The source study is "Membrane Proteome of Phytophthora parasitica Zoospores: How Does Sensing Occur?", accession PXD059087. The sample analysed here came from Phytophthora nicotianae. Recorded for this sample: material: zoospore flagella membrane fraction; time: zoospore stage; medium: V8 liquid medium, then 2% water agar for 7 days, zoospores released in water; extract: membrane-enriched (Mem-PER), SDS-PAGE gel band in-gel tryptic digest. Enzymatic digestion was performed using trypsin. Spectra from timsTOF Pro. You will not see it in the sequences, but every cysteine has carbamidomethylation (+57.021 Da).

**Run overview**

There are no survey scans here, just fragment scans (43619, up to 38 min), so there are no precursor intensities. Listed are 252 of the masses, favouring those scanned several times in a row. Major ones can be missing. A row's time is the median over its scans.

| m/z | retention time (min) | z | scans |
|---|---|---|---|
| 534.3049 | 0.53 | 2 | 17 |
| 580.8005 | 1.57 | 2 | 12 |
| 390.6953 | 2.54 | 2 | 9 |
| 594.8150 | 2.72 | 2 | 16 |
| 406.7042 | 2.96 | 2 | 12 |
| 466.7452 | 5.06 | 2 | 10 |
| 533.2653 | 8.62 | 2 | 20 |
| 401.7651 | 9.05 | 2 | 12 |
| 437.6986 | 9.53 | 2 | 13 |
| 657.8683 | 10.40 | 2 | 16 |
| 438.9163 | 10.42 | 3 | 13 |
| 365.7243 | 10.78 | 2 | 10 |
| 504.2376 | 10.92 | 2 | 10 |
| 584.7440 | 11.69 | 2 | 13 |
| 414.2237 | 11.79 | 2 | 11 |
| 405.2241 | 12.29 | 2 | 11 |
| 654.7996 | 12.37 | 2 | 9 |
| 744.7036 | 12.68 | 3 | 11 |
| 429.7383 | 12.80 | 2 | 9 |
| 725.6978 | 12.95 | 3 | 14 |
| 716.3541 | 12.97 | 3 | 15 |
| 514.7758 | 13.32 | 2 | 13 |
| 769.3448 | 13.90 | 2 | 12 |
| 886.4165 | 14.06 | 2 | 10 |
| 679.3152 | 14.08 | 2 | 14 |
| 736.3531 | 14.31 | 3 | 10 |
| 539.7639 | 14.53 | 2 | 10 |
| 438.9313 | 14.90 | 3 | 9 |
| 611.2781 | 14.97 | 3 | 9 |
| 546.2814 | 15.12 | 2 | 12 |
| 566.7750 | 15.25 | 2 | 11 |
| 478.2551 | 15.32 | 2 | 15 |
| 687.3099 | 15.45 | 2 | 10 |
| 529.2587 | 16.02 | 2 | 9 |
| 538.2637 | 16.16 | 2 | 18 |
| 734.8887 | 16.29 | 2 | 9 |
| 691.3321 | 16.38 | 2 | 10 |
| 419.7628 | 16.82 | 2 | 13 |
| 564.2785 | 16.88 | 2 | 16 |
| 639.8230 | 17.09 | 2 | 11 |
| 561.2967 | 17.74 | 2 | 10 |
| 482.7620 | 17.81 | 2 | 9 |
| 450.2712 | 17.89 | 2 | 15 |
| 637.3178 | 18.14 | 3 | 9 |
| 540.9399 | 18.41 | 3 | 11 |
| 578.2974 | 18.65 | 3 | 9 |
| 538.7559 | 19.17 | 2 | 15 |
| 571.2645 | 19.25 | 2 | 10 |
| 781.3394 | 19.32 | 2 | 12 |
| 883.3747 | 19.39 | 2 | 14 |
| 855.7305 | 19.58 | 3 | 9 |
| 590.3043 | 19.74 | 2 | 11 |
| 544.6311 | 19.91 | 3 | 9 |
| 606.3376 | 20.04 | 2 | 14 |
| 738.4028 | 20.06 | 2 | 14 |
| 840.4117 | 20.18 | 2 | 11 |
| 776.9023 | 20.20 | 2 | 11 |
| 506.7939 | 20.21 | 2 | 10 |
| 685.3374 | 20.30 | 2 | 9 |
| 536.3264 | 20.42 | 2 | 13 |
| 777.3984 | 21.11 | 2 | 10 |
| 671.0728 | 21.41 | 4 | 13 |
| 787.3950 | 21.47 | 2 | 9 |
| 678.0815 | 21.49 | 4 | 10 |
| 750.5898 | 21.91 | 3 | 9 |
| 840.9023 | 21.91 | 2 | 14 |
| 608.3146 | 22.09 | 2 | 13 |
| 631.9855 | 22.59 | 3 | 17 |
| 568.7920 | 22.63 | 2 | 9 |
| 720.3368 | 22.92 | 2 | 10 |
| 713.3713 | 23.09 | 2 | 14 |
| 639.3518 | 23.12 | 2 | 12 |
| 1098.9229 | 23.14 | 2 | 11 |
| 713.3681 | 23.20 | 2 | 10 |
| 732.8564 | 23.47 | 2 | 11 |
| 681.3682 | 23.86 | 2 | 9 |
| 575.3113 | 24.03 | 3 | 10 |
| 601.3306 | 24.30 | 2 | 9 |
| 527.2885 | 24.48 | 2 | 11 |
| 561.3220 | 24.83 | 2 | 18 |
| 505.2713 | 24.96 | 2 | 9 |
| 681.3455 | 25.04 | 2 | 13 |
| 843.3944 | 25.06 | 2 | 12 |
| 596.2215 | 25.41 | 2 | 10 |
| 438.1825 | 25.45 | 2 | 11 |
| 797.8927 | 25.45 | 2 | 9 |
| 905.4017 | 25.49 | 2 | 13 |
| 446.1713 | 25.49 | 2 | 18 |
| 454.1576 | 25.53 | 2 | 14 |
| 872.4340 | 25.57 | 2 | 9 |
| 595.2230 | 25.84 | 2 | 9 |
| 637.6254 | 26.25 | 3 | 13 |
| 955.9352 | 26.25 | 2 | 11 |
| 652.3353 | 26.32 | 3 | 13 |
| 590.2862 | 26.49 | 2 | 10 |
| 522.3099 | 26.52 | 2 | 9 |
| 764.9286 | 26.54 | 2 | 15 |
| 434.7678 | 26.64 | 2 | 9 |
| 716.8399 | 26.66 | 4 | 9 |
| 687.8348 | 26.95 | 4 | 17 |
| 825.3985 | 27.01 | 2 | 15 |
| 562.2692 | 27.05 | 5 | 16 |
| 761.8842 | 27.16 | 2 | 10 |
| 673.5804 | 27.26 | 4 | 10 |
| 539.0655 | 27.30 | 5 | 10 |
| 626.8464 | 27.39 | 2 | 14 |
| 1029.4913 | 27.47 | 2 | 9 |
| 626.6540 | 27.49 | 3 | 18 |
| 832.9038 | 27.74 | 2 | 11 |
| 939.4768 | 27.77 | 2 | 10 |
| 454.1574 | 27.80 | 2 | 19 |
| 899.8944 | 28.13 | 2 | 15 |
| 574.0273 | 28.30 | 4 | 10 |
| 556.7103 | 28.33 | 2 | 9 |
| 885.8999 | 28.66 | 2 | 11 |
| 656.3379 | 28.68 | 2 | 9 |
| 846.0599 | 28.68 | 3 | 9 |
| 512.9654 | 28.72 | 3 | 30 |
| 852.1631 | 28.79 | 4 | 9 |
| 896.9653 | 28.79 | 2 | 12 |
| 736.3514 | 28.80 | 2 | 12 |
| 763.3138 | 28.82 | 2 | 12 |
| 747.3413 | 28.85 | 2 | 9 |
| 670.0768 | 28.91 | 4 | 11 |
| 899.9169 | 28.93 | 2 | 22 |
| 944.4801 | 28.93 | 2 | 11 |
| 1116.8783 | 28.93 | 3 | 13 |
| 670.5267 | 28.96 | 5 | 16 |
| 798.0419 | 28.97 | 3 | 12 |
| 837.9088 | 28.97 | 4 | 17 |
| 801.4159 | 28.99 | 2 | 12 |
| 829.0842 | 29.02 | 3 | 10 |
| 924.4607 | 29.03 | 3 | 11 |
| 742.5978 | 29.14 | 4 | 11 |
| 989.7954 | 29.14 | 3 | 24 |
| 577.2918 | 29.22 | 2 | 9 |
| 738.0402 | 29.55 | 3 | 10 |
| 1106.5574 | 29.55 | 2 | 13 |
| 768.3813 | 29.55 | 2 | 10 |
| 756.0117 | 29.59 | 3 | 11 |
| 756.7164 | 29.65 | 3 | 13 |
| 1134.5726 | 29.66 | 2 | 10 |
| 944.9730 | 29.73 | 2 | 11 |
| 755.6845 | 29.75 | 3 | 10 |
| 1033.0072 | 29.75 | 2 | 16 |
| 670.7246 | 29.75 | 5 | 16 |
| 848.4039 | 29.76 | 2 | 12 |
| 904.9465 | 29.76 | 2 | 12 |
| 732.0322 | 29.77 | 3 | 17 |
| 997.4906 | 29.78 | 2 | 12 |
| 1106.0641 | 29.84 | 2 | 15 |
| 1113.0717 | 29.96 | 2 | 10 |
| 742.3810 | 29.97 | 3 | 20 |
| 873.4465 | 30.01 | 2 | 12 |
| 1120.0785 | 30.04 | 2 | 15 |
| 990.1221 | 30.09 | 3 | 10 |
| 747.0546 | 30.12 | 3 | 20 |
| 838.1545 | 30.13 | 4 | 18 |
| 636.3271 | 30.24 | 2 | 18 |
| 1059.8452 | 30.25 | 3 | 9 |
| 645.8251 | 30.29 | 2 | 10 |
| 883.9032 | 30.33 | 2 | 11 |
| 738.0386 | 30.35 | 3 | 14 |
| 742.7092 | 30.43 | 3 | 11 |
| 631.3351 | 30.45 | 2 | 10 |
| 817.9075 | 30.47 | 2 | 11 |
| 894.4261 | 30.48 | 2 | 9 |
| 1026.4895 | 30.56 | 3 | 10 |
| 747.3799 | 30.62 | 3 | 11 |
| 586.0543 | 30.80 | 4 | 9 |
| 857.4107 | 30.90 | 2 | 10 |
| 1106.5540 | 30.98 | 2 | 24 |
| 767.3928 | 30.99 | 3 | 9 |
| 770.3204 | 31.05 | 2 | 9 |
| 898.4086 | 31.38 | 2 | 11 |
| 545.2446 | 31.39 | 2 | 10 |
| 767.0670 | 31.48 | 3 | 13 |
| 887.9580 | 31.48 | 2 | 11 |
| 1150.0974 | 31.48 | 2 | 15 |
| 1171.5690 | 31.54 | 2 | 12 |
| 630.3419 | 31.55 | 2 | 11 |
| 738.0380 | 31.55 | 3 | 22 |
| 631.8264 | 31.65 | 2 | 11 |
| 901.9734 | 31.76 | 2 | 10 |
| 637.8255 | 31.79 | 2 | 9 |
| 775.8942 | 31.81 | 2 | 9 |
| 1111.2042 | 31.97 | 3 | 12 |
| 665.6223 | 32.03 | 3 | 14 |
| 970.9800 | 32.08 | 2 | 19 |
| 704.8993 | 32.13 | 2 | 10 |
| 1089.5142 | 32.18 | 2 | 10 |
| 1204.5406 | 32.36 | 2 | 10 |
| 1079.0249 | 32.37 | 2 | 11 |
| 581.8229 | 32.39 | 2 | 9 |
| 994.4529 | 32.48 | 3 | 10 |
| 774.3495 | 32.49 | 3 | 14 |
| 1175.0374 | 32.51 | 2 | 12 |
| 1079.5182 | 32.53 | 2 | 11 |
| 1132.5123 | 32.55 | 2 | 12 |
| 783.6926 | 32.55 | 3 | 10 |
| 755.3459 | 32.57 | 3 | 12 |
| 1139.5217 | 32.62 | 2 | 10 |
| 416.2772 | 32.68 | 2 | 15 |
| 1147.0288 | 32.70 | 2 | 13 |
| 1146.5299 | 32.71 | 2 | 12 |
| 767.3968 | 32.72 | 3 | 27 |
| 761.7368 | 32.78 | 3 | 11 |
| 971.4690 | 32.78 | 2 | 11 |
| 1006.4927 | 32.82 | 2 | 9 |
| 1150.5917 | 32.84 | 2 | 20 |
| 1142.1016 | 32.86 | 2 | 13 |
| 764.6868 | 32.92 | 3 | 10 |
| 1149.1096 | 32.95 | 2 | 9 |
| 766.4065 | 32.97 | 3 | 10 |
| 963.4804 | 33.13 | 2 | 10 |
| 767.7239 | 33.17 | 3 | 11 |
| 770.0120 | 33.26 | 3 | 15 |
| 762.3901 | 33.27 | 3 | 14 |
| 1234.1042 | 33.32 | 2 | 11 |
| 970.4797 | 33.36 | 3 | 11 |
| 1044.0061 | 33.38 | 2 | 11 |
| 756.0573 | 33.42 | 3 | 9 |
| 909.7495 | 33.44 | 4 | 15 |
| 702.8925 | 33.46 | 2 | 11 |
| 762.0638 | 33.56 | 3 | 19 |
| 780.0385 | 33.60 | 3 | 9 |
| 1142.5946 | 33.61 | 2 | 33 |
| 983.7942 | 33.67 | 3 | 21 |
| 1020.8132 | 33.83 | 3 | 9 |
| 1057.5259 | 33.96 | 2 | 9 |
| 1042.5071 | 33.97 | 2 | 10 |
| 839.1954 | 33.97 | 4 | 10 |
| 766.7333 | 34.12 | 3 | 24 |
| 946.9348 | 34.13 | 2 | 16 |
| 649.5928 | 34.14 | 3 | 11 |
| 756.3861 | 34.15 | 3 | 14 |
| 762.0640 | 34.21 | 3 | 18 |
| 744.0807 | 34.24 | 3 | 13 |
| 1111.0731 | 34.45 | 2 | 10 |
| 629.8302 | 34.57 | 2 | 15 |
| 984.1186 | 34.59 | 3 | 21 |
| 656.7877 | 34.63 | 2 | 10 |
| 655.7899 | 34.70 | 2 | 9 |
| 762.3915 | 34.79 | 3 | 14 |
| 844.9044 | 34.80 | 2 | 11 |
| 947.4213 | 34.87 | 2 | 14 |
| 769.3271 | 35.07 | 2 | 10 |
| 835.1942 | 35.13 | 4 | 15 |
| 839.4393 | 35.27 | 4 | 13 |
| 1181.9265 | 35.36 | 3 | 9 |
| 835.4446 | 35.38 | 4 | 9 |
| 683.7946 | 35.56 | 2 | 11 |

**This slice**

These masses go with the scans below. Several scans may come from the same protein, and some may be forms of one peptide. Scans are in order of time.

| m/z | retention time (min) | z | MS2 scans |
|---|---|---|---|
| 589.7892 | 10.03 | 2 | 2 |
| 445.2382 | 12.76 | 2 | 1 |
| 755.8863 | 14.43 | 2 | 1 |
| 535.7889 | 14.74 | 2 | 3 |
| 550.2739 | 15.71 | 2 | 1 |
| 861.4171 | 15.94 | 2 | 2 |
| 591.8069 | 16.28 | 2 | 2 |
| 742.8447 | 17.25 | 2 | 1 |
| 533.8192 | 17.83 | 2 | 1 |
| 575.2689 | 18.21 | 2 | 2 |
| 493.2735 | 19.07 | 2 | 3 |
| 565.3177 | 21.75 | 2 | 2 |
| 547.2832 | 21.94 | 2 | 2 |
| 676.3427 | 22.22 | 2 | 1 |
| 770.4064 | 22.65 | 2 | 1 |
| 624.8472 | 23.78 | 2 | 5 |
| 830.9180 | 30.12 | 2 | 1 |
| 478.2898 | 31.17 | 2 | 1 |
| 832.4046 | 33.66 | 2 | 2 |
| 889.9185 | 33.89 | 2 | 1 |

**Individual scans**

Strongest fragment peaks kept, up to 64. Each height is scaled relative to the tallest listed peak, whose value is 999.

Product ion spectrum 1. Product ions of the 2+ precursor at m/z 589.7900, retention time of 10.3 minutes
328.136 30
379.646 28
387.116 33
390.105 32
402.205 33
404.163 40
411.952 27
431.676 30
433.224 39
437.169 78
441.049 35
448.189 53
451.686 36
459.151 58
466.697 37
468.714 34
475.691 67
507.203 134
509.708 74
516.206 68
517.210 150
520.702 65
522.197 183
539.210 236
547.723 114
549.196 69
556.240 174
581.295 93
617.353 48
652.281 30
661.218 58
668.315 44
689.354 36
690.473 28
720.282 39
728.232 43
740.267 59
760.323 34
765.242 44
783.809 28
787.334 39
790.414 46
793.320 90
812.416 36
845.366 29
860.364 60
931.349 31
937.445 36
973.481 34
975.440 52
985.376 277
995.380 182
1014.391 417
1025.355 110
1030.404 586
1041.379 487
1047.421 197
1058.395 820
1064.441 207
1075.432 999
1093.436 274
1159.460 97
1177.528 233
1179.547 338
Assigned peaks: none
What it could be: unassigned

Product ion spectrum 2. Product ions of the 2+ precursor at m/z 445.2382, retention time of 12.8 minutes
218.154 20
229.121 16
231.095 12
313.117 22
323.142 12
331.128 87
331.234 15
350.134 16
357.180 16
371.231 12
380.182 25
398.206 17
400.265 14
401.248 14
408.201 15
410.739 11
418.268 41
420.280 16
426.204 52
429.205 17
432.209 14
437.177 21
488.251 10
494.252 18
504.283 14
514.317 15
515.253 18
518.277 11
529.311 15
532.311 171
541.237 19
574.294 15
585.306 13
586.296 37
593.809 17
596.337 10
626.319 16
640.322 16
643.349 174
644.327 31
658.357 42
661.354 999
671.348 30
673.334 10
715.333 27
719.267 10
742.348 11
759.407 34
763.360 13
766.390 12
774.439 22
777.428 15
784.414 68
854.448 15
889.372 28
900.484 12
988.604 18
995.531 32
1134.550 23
Assigned peaks:
y2	218.154
y3	331.234
y4	418.268
y5	532.311
y6	661.354
y7	774.439
b2	229.121
y6-H2O	643.349
y6-NH3	644.327
int ENS-H2O	313.117
int ENS	331.128
int IEN	357.180
What it could be:
#1 DIENSIAK (prob. 0.99)
Protein: Leukotriene A-4 hydrolase/aminopeptidase (L917_10554, W2L2J3)

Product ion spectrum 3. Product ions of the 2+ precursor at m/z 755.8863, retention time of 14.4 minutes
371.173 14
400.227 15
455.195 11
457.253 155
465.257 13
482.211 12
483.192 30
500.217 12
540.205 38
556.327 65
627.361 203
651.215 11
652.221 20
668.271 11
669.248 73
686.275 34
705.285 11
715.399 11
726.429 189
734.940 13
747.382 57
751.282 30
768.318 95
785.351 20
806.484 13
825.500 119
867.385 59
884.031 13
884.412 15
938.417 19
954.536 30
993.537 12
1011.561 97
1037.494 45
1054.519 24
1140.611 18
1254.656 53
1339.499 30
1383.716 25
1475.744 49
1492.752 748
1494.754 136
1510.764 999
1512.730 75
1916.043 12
Assigned peaks:
y4	400.227
y5	457.253
y6	556.327
y7	627.361
y8	726.429
y9	825.500
y10	954.536
y11	1011.561
y12	1140.611
y13	1254.656
b3	371.173
b4	500.217
b6	686.275
b7	785.351
b8	884.412
b10	1054.519
y11-H2O	993.537
b4-H2O	482.211
b4-NH3	483.192
b5-NH3	540.205
b6-H2O	668.271
b6-NH3	669.248
b7-NH3	768.318
b8-NH3	867.385
b9-NH3	938.417
b10-NH3	1037.494
p-NH3^2	747.382
p	1510.764
What it could be:
#1 QQNEGEVVAVGPGAR (prob. 0.99)
Protein: 10 kDa chaperonin (L917_19190, W2K5A0)

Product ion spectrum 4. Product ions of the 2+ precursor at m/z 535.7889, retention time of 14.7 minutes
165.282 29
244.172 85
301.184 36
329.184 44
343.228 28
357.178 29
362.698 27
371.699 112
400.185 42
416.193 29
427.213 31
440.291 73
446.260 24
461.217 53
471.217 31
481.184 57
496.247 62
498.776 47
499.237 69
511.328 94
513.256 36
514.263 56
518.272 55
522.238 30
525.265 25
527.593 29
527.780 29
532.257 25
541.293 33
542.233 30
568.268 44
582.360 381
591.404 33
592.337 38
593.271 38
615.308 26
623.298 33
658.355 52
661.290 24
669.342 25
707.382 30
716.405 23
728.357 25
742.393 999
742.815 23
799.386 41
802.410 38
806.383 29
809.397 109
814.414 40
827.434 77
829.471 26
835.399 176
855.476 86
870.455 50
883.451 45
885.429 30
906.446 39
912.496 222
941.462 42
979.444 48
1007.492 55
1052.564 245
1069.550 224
Assigned peaks:
y4	440.291
y5	511.328
y6	582.360
y7	742.393
y7^2	371.699
y8	855.476
y9	912.496
b4	329.184
b6-H2O	542.233
b9-H2O	809.397
b10-H2O	906.446
int LCAA	416.193
What it could be:
#1 GTGLCAAPVPK (prob. 0.99)
Protein: Small ribosomal subunit protein uS5 (AM588_10001378, W2GVU1)

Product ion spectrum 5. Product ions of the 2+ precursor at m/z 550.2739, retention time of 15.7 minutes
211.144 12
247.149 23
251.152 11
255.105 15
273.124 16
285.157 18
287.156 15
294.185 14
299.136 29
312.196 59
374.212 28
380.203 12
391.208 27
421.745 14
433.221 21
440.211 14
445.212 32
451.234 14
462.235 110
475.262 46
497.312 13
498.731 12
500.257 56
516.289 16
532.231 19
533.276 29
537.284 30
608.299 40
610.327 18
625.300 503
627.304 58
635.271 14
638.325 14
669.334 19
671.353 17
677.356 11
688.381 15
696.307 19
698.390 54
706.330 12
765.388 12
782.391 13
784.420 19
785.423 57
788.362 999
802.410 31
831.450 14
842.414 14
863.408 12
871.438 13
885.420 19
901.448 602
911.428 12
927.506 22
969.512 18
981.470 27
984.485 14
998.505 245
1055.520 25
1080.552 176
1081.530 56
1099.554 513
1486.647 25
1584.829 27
Assigned peaks:
y4	462.235
y5	625.300
y6	788.362
y7	901.448
y7^2	451.234
y8	998.505
b3	312.196
b4	475.262
b5	638.325
y2-NH3	273.124
y4-NH3	445.212
y8-NH3	981.470
b3-H2O	294.185
a5	610.327
p	1099.554
int PL	211.144
int PLY	374.212
What it could be:
#1 TPLYYATDR (prob. 0.99)
Protein: Cytoplasmic dynein 2 heavy chain 1 (L916_21389, W2HRM3)

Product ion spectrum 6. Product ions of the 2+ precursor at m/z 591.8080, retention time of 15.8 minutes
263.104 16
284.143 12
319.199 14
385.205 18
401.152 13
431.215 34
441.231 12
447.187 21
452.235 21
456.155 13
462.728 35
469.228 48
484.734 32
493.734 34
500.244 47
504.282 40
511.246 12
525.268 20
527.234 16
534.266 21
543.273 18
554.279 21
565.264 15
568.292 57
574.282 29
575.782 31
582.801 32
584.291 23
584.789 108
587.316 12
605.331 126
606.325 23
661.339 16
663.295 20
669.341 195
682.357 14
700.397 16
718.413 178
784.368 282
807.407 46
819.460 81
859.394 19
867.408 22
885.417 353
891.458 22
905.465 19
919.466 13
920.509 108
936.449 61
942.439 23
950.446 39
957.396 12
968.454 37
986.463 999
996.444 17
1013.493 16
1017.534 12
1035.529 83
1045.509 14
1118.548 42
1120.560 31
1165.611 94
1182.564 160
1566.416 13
Assigned peaks:
y3	319.199
y5	504.282
y6	605.331
y7	718.413
y8	819.460
y9	920.509
y10	1035.529
b2	263.104
y6-H2O	587.316
y7-H2O	700.397
y10-H2O	1017.534
b4-H2O	447.187
p-H2O^2	582.801
What it could be:
#1 FDTTLTGQATK (prob. 0.99)
Protein: Leukotriene A-4 hydrolase/aminopeptidase (L917_10554, W2L2J3)

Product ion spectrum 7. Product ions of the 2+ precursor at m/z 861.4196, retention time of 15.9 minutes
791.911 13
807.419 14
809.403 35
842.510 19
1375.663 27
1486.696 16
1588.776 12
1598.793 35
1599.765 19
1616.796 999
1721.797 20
Assigned peaks: none
What it could be: no peptide assigned

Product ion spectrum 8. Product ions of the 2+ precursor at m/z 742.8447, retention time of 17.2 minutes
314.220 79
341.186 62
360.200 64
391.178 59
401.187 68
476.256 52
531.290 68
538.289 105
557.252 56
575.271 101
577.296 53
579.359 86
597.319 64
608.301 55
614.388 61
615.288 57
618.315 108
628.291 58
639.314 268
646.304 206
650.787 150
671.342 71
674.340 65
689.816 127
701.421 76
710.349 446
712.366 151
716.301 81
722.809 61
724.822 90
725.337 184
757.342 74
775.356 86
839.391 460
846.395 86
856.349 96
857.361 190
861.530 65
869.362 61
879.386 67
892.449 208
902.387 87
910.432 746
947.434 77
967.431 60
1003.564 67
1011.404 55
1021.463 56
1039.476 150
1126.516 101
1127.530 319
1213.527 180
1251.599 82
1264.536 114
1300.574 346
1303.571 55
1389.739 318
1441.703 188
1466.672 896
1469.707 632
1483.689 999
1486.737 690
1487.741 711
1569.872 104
Assigned peaks:
y5	639.314
y6	710.349
y7	839.391
y8	910.432
y9	1039.476
y10	1126.516
y11	1213.527
y12	1300.574
y12^2	650.787
b6	575.271
b7	646.304
b8	775.356
b9	846.395
b10	947.434
y9-H2O	1021.463
b4-H2O	341.186
b6-H2O	557.252
b7-H2O	628.291
b8-H2O	757.342
a7	618.315
What it could be:
#1 ALSSSEAEATTFDR (prob. 0.99)
Protein: Cytoplasmic dynein 2 heavy chain 1 (L916_21389, W2HRM3)

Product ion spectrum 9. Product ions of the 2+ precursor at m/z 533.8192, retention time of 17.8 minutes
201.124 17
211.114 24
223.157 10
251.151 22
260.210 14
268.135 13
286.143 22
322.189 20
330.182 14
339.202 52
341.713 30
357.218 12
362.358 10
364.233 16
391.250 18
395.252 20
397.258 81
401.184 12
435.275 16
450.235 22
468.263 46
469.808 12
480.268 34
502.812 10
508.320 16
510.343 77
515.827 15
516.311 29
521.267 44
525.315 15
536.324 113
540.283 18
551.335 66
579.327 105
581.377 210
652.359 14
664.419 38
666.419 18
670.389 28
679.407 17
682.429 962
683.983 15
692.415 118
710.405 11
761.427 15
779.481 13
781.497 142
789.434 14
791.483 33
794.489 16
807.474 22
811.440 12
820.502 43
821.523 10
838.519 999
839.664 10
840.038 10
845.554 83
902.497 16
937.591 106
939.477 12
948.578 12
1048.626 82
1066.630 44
Assigned peaks:
y3	397.258
y4	510.343
y5	581.377
y6	682.429
y6^2	341.713
y7	781.497
y7^2	391.250
y8	838.519
y9	937.591
b3	286.143
b7	670.389
y6-H2O	664.419
y8-H2O	820.502
b3-H2O	268.135
b7-H2O	652.359
b8-H2O	789.434
b9-H2O	902.497
a2	201.124
p-NH3^2	525.315
p	1066.630
int LH-CO	223.157
int LH	251.151
int ALH	322.189
int VGVT	357.218
int ALHI	435.275
What it could be:
#1 EVGVTALHIK (prob. 0.99)
Protein: 40S ribosomal protein S14 (L914_00406, W2JVB5)

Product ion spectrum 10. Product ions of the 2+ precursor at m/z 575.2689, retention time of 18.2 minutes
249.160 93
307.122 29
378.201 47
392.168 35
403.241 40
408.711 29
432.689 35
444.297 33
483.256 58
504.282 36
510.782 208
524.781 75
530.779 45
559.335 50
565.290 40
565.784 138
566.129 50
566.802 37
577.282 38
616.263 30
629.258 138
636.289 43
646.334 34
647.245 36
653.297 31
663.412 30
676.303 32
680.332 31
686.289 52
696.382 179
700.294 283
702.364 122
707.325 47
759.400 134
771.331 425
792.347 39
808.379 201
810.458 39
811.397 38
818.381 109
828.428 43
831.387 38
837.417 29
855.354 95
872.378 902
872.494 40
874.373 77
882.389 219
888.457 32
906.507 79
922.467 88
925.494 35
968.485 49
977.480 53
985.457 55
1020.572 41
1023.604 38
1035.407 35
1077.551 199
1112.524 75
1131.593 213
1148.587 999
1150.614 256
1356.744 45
Assigned peaks: none
What it could be: unassigned
A peptide near this m/z would explain some peaks: YLTAACM[Oxidation]FR (2+, m/z 574.77): b3 378.201, y4 629.258, y5 700.294, y6 771.331, y7 872.378, y8 985.457

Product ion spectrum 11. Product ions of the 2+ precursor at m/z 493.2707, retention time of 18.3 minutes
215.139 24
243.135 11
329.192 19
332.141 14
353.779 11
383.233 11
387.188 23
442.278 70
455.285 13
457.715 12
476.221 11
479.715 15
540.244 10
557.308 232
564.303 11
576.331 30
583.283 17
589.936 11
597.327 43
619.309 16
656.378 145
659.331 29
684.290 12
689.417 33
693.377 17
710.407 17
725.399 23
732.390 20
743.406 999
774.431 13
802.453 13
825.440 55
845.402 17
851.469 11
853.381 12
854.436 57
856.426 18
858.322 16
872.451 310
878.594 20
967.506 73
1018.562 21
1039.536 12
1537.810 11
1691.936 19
Assigned peaks:
y3	329.192
y4	442.278
y5	557.308
y6	656.378
y7	743.406
y8	872.451
b2	243.135
y7-H2O	725.399
y8-H2O	854.436
a2	215.139
What it could be:
#1 LESVDLGPR (prob. 0.99)
Protein: Leukotriene A-4 hydrolase/aminopeptidase (L917_10554, W2L2J3)

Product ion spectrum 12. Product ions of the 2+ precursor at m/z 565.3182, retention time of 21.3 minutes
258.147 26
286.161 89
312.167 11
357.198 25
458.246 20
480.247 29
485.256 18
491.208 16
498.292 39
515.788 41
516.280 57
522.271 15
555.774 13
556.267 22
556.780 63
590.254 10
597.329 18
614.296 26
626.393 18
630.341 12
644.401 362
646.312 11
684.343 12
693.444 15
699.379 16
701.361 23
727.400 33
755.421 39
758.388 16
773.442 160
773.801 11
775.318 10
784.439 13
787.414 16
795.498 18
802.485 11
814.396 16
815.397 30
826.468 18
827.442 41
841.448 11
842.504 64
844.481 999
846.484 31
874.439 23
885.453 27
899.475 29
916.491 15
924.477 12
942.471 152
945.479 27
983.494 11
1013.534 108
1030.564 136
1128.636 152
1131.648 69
Assigned peaks:
y6	644.401
y7	773.442
y8	844.481
y9	1030.564
y9^2	515.788
b2	286.161
b3	357.198
b6	684.343
y6-H2O	626.393
y7-H2O	755.421
y8-H2O	826.468
y8-NH3	827.442
y9-NH3	1013.534
int PTVVT	498.292
What it could be:
#1 VWAEPTVVTK (prob. 0.99)
Protein: Leukotriene A-4 hydrolase/aminopeptidase (L917_10554, W2L2J3)

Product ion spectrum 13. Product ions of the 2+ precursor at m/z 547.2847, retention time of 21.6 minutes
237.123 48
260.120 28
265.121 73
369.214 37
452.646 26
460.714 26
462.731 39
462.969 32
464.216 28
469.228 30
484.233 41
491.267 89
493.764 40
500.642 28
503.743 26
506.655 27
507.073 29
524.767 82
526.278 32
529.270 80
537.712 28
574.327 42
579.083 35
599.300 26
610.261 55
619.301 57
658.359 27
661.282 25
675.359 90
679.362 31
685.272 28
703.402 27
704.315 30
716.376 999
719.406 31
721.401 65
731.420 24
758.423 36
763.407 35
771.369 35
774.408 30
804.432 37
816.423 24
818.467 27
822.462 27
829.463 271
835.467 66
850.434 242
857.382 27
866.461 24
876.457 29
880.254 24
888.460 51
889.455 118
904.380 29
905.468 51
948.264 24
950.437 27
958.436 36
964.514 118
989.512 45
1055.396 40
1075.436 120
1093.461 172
Assigned peaks:
y4	491.267
y6	716.376
y7	829.463
b2	265.121
a2	237.123
What it could be:
#1 TYIPQGWTK (prob. 0.75)
#2 something else (prob. 0.25)
Protein: Cytoplasmic dynein 2 heavy chain 1 (L916_21389, W2HRM3), if the peptide is right

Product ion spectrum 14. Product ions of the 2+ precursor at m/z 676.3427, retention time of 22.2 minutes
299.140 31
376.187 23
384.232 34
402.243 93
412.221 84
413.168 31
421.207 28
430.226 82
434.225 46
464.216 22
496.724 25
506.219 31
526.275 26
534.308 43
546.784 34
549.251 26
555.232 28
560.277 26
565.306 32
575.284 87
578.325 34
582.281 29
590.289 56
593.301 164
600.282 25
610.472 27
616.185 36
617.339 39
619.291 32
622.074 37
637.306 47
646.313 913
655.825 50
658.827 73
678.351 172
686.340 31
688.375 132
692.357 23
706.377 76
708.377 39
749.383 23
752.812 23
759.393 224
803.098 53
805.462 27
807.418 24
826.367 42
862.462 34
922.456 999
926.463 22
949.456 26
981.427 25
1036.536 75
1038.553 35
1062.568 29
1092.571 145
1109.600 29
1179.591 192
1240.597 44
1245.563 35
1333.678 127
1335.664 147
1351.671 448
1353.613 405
Assigned peaks:
y4	434.225
y5	549.251
y6	646.313
y7	759.393
y8	922.456
y10	1092.571
y10^2	546.784
y11	1179.591
y11^2	590.289
b5	430.226
b6	593.301
b7	706.377
b4-H2O	299.140
b5-H2O	412.221
b6-H2O	575.284
b7-H2O	688.375
p	1351.671
int PDAE	413.168
int SGIY	421.207
What it could be:
#1 TASGIYLPDAESK (prob. 0.99)
Protein: 10 kDa chaperonin (L917_19190, W2K5A0)

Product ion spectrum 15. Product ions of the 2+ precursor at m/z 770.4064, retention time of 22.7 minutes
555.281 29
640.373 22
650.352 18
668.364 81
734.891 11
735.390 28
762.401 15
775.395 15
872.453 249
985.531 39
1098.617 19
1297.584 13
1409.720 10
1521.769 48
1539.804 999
Assigned peaks:
y8	775.395
y9	872.453
y10	985.531
y11	1098.617
y15^2	734.891
b6	555.281
b7	668.364
b7-H2O	650.352
a7	640.373
p	1539.804
What it could be:
#1 APDGTLIPAQSAVGDK (prob. 0.90)
Protein: 10 kDa chaperonin (L917_19190, W2K5A0)

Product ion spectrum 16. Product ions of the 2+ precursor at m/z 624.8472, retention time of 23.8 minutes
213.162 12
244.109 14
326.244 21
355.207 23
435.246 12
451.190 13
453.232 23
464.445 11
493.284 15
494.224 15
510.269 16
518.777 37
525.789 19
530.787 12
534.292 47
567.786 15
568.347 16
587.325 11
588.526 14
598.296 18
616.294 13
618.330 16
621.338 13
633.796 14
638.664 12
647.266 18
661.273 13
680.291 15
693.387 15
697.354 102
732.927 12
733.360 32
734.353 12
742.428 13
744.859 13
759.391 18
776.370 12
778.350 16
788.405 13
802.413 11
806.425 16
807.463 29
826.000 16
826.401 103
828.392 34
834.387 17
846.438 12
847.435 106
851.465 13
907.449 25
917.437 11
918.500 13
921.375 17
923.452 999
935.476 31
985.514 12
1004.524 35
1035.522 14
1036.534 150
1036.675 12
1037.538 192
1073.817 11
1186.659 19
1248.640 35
Assigned peaks:
y6	534.292
y7	697.354
y8	826.401
y9	923.452
y10	1036.534
y10^2	518.777
b2	213.162
b3	326.244
y9-H2O^2	453.232
y10-NH3^2	510.269
b10-H2O	985.514
y10 M+1	1037.538
What it could be:
#1 VLLPEYGGSSVK (prob. 0.90)
Protein: 10 kDa chaperonin (L917_19190, W2K5A0)

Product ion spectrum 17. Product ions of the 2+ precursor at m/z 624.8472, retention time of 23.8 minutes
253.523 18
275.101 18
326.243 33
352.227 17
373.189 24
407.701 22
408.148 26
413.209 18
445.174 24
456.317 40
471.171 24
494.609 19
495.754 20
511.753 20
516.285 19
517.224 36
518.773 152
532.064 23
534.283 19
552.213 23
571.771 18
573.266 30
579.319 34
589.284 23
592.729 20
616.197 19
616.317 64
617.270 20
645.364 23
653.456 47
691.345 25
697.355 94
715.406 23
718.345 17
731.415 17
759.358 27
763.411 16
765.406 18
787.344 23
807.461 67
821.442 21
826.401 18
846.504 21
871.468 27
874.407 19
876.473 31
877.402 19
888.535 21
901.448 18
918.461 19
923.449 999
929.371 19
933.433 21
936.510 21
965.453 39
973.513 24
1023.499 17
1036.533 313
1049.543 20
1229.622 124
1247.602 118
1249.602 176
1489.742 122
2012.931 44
The same precursor as scan 16 and at about the same time. The peaks in common include scan 16's b3, y6, y7, y8, y9, y10 and y10^2.
Assigned peaks:
y6	534.283
y7	697.355
y8	826.401
y9	923.449
y10	1036.533
y10^2	518.773
b3	326.243
b6	715.406
y6-H2O	516.285
What it could be:
#1 VLLPEYGGSSVK (prob. 0.90)
Protein: 10 kDa chaperonin (L917_19190, W2K5A0)

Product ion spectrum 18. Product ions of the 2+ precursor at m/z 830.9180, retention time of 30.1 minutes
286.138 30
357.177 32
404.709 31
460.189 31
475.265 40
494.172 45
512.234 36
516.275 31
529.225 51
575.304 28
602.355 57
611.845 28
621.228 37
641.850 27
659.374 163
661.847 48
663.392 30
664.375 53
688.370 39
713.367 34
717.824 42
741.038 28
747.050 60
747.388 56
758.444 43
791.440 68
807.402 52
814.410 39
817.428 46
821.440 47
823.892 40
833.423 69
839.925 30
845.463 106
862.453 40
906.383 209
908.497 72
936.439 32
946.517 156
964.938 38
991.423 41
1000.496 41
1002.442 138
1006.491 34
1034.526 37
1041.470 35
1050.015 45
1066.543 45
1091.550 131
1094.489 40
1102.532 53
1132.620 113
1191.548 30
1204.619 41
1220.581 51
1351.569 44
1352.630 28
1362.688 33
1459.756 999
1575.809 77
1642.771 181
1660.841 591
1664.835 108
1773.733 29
Assigned peaks:
y5	602.355
y6	659.374
y7	758.444
y8	845.463
y9	946.517
y10	1132.620
y12	1362.688
y13	1459.756
b5	529.225
b9	1002.442
b10-H2O	1041.470
What it could be:
#1 SNPETWTSVGQDVLK (prob. 0.99)
Protein: Leukotriene A-4 hydrolase/aminopeptidase (L917_10554, W2L2J3)

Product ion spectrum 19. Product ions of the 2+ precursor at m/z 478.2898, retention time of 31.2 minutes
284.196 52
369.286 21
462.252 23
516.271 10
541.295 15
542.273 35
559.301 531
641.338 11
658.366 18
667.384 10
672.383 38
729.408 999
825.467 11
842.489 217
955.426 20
Assigned peaks:
y3	462.252
y4	559.301
y5	672.383
y6	729.408
y7	842.489
b3	284.196
y4-H2O	541.295
y4-NH3	542.273
y7-NH3	825.467
What it could be:
#1 IIGIPTWR (prob. 0.99)
Protein: Tyrosinase copper-binding domain-containing protein (L915_01640, W2HJL6)

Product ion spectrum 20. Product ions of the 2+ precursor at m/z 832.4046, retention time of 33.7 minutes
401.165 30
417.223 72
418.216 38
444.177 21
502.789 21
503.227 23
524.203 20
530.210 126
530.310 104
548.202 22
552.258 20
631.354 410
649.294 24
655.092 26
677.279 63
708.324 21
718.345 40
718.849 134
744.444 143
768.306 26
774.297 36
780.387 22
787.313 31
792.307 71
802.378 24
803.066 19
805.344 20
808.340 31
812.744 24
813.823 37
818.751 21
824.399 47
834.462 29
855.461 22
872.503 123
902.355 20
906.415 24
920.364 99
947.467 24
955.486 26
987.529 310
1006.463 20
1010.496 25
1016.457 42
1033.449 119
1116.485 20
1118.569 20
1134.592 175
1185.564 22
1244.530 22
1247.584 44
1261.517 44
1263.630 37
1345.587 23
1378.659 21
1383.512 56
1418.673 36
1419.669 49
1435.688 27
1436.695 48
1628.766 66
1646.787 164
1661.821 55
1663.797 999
Assigned peaks:
y3	417.223
y4	530.310
y5	631.354
y6	744.444
y7	872.503
y8	987.529
y9	1134.592
y10	1263.630
y11	1378.659
y12	1435.688
y12^2	718.345
b4	401.165
b5	530.210
b6	677.279
b7	792.307
b8	920.364
b9	1033.449
b11	1247.584
y7-NH3	855.461
y12-NH3	1418.673
b7-H2O	774.297
b8-H2O	902.355
b10-H2O	1116.485
p	1663.797
y12-NH3 M+1	1419.669
What it could be:
#1 DIGDEFDQLTLNQR (prob. 0.99)
Protein: Vesicle transport protein (AM587_10012197, W2JNR7)

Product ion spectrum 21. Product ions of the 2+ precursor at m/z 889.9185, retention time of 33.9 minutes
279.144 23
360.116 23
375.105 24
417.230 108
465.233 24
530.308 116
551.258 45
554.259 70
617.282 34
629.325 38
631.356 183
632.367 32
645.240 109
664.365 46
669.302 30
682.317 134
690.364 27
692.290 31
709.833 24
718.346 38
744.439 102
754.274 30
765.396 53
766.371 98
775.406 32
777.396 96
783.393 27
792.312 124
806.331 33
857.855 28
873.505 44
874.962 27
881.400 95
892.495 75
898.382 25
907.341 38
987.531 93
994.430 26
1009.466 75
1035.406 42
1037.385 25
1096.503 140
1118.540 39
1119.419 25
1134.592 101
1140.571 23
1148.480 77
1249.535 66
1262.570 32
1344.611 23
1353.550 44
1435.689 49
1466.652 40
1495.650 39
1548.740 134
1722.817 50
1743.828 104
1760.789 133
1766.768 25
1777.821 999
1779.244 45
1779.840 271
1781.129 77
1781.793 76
Against scan 20, this peptide measures about 115.03 Da heavier. The peaks in common include that scan's y3, y4, y5, y6, y8, y9, y12 and y12^2. Moved by the same mass: scan 20's b5 to 645.240 (b6 here), b6 to 792.312 (b7 here), b7 to 907.341 (b8 here), b8 to 1035.406 (b9 here), b9 to 1148.480 (b10 here).
Assigned peaks:
y3	417.230
y4	530.308
y5	631.356
y6	744.439
y8	987.531
y9	1134.592
y12	1435.689
y12^2	718.346
b6	645.240
b7	792.312
b8	907.341
b9	1035.406
b10	1148.480
b11	1249.535
y12-NH3^2	709.833
y13-NH3^2	766.371
b12-H2O	1344.611
p-NH3^2	881.400
What it could be:
#1 DDIGDEFDQLTLNQR (prob. 0.99)
Protein: Vesicle transport protein (AM587_10012197, W2JNR7)

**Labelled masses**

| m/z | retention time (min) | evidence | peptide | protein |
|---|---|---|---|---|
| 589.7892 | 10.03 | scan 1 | unassigned | - |
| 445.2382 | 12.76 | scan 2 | DIENSIAK | Leukotriene A-4 hydrolase/aminopeptidase (W2L2J3) |
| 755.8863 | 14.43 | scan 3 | QQNEGEVVAVGPGAR | 10 kDa chaperonin (W2K5A0) |
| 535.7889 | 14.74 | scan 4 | GTGLCAAPVPK | Small ribosomal subunit protein uS5 (W2GVU1) |
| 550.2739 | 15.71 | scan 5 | TPLYYATDR | Cytoplasmic dynein 2 heavy chain 1 (W2HRM3) |
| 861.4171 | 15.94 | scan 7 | unassigned | - |
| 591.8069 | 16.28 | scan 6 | FDTTLTGQATK | Leukotriene A-4 hydrolase/aminopeptidase (W2L2J3) |
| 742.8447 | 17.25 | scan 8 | ALSSSEAEATTFDR | Cytoplasmic dynein 2 heavy chain 1 (W2HRM3) |
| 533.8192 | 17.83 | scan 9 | EVGVTALHIK | 40S ribosomal protein S14 (W2JVB5) |
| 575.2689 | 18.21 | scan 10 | unassigned | - |
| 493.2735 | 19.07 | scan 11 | LESVDLGPR | Leukotriene A-4 hydrolase/aminopeptidase (W2L2J3) |
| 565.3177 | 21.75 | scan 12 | VWAEPTVVTK | Leukotriene A-4 hydrolase/aminopeptidase (W2L2J3) |
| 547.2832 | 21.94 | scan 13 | TYIPQGWTK (uncertain) | Cytoplasmic dynein 2 heavy chain 1 (W2HRM3), if the peptide is right |
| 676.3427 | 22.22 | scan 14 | TASGIYLPDAESK | 10 kDa chaperonin (W2K5A0) |
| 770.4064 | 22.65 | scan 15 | APDGTLIPAQSAVGDK | 10 kDa chaperonin (W2K5A0) |
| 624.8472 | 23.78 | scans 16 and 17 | VLLPEYGGSSVK | 10 kDa chaperonin (W2K5A0) |
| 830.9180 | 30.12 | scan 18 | SNPETWTSVGQDVLK | Leukotriene A-4 hydrolase/aminopeptidase (W2L2J3) |
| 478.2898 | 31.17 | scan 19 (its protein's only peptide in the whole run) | IIGIPTWR | Tyrosinase copper-binding domain-containing protein (W2HJL6) (rests on one peptide) |
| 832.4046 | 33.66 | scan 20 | DIGDEFDQLTLNQR | Vesicle transport protein (W2JNR7) |
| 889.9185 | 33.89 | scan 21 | DDIGDEFDQLTLNQR | Vesicle transport protein (W2JNR7) |

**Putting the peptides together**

- Scans 2, 6, 11, 12 and 18: 5 peptides of Leukotriene A-4 hydrolase/aminopeptidase (L917_10554, W2L2J3). These scans cover residues 223-231, 234-243, 476-486, 495-509 and 627-634 of its 683 residues.
- Scans 3, 14, 15, 16 and 17: 4 peptides of 10 kDa chaperonin (L917_19190, W2K5A0). These scans cover residues 91-146 of its 165 residues.
- Scans 5 and 8: 2 peptides of Cytoplasmic dynein 2 heavy chain 1 (L916_21389, W2HRM3). These scans cover residues 4105-4118 and 4359-4367 of its 4396 residues. Scan 13 may belong here too.
- Scans 20 and 21: 2 peptides of Vesicle transport protein (AM587_10012197, W2JNR7). These scans cover residues 106-120 of its 260 residues.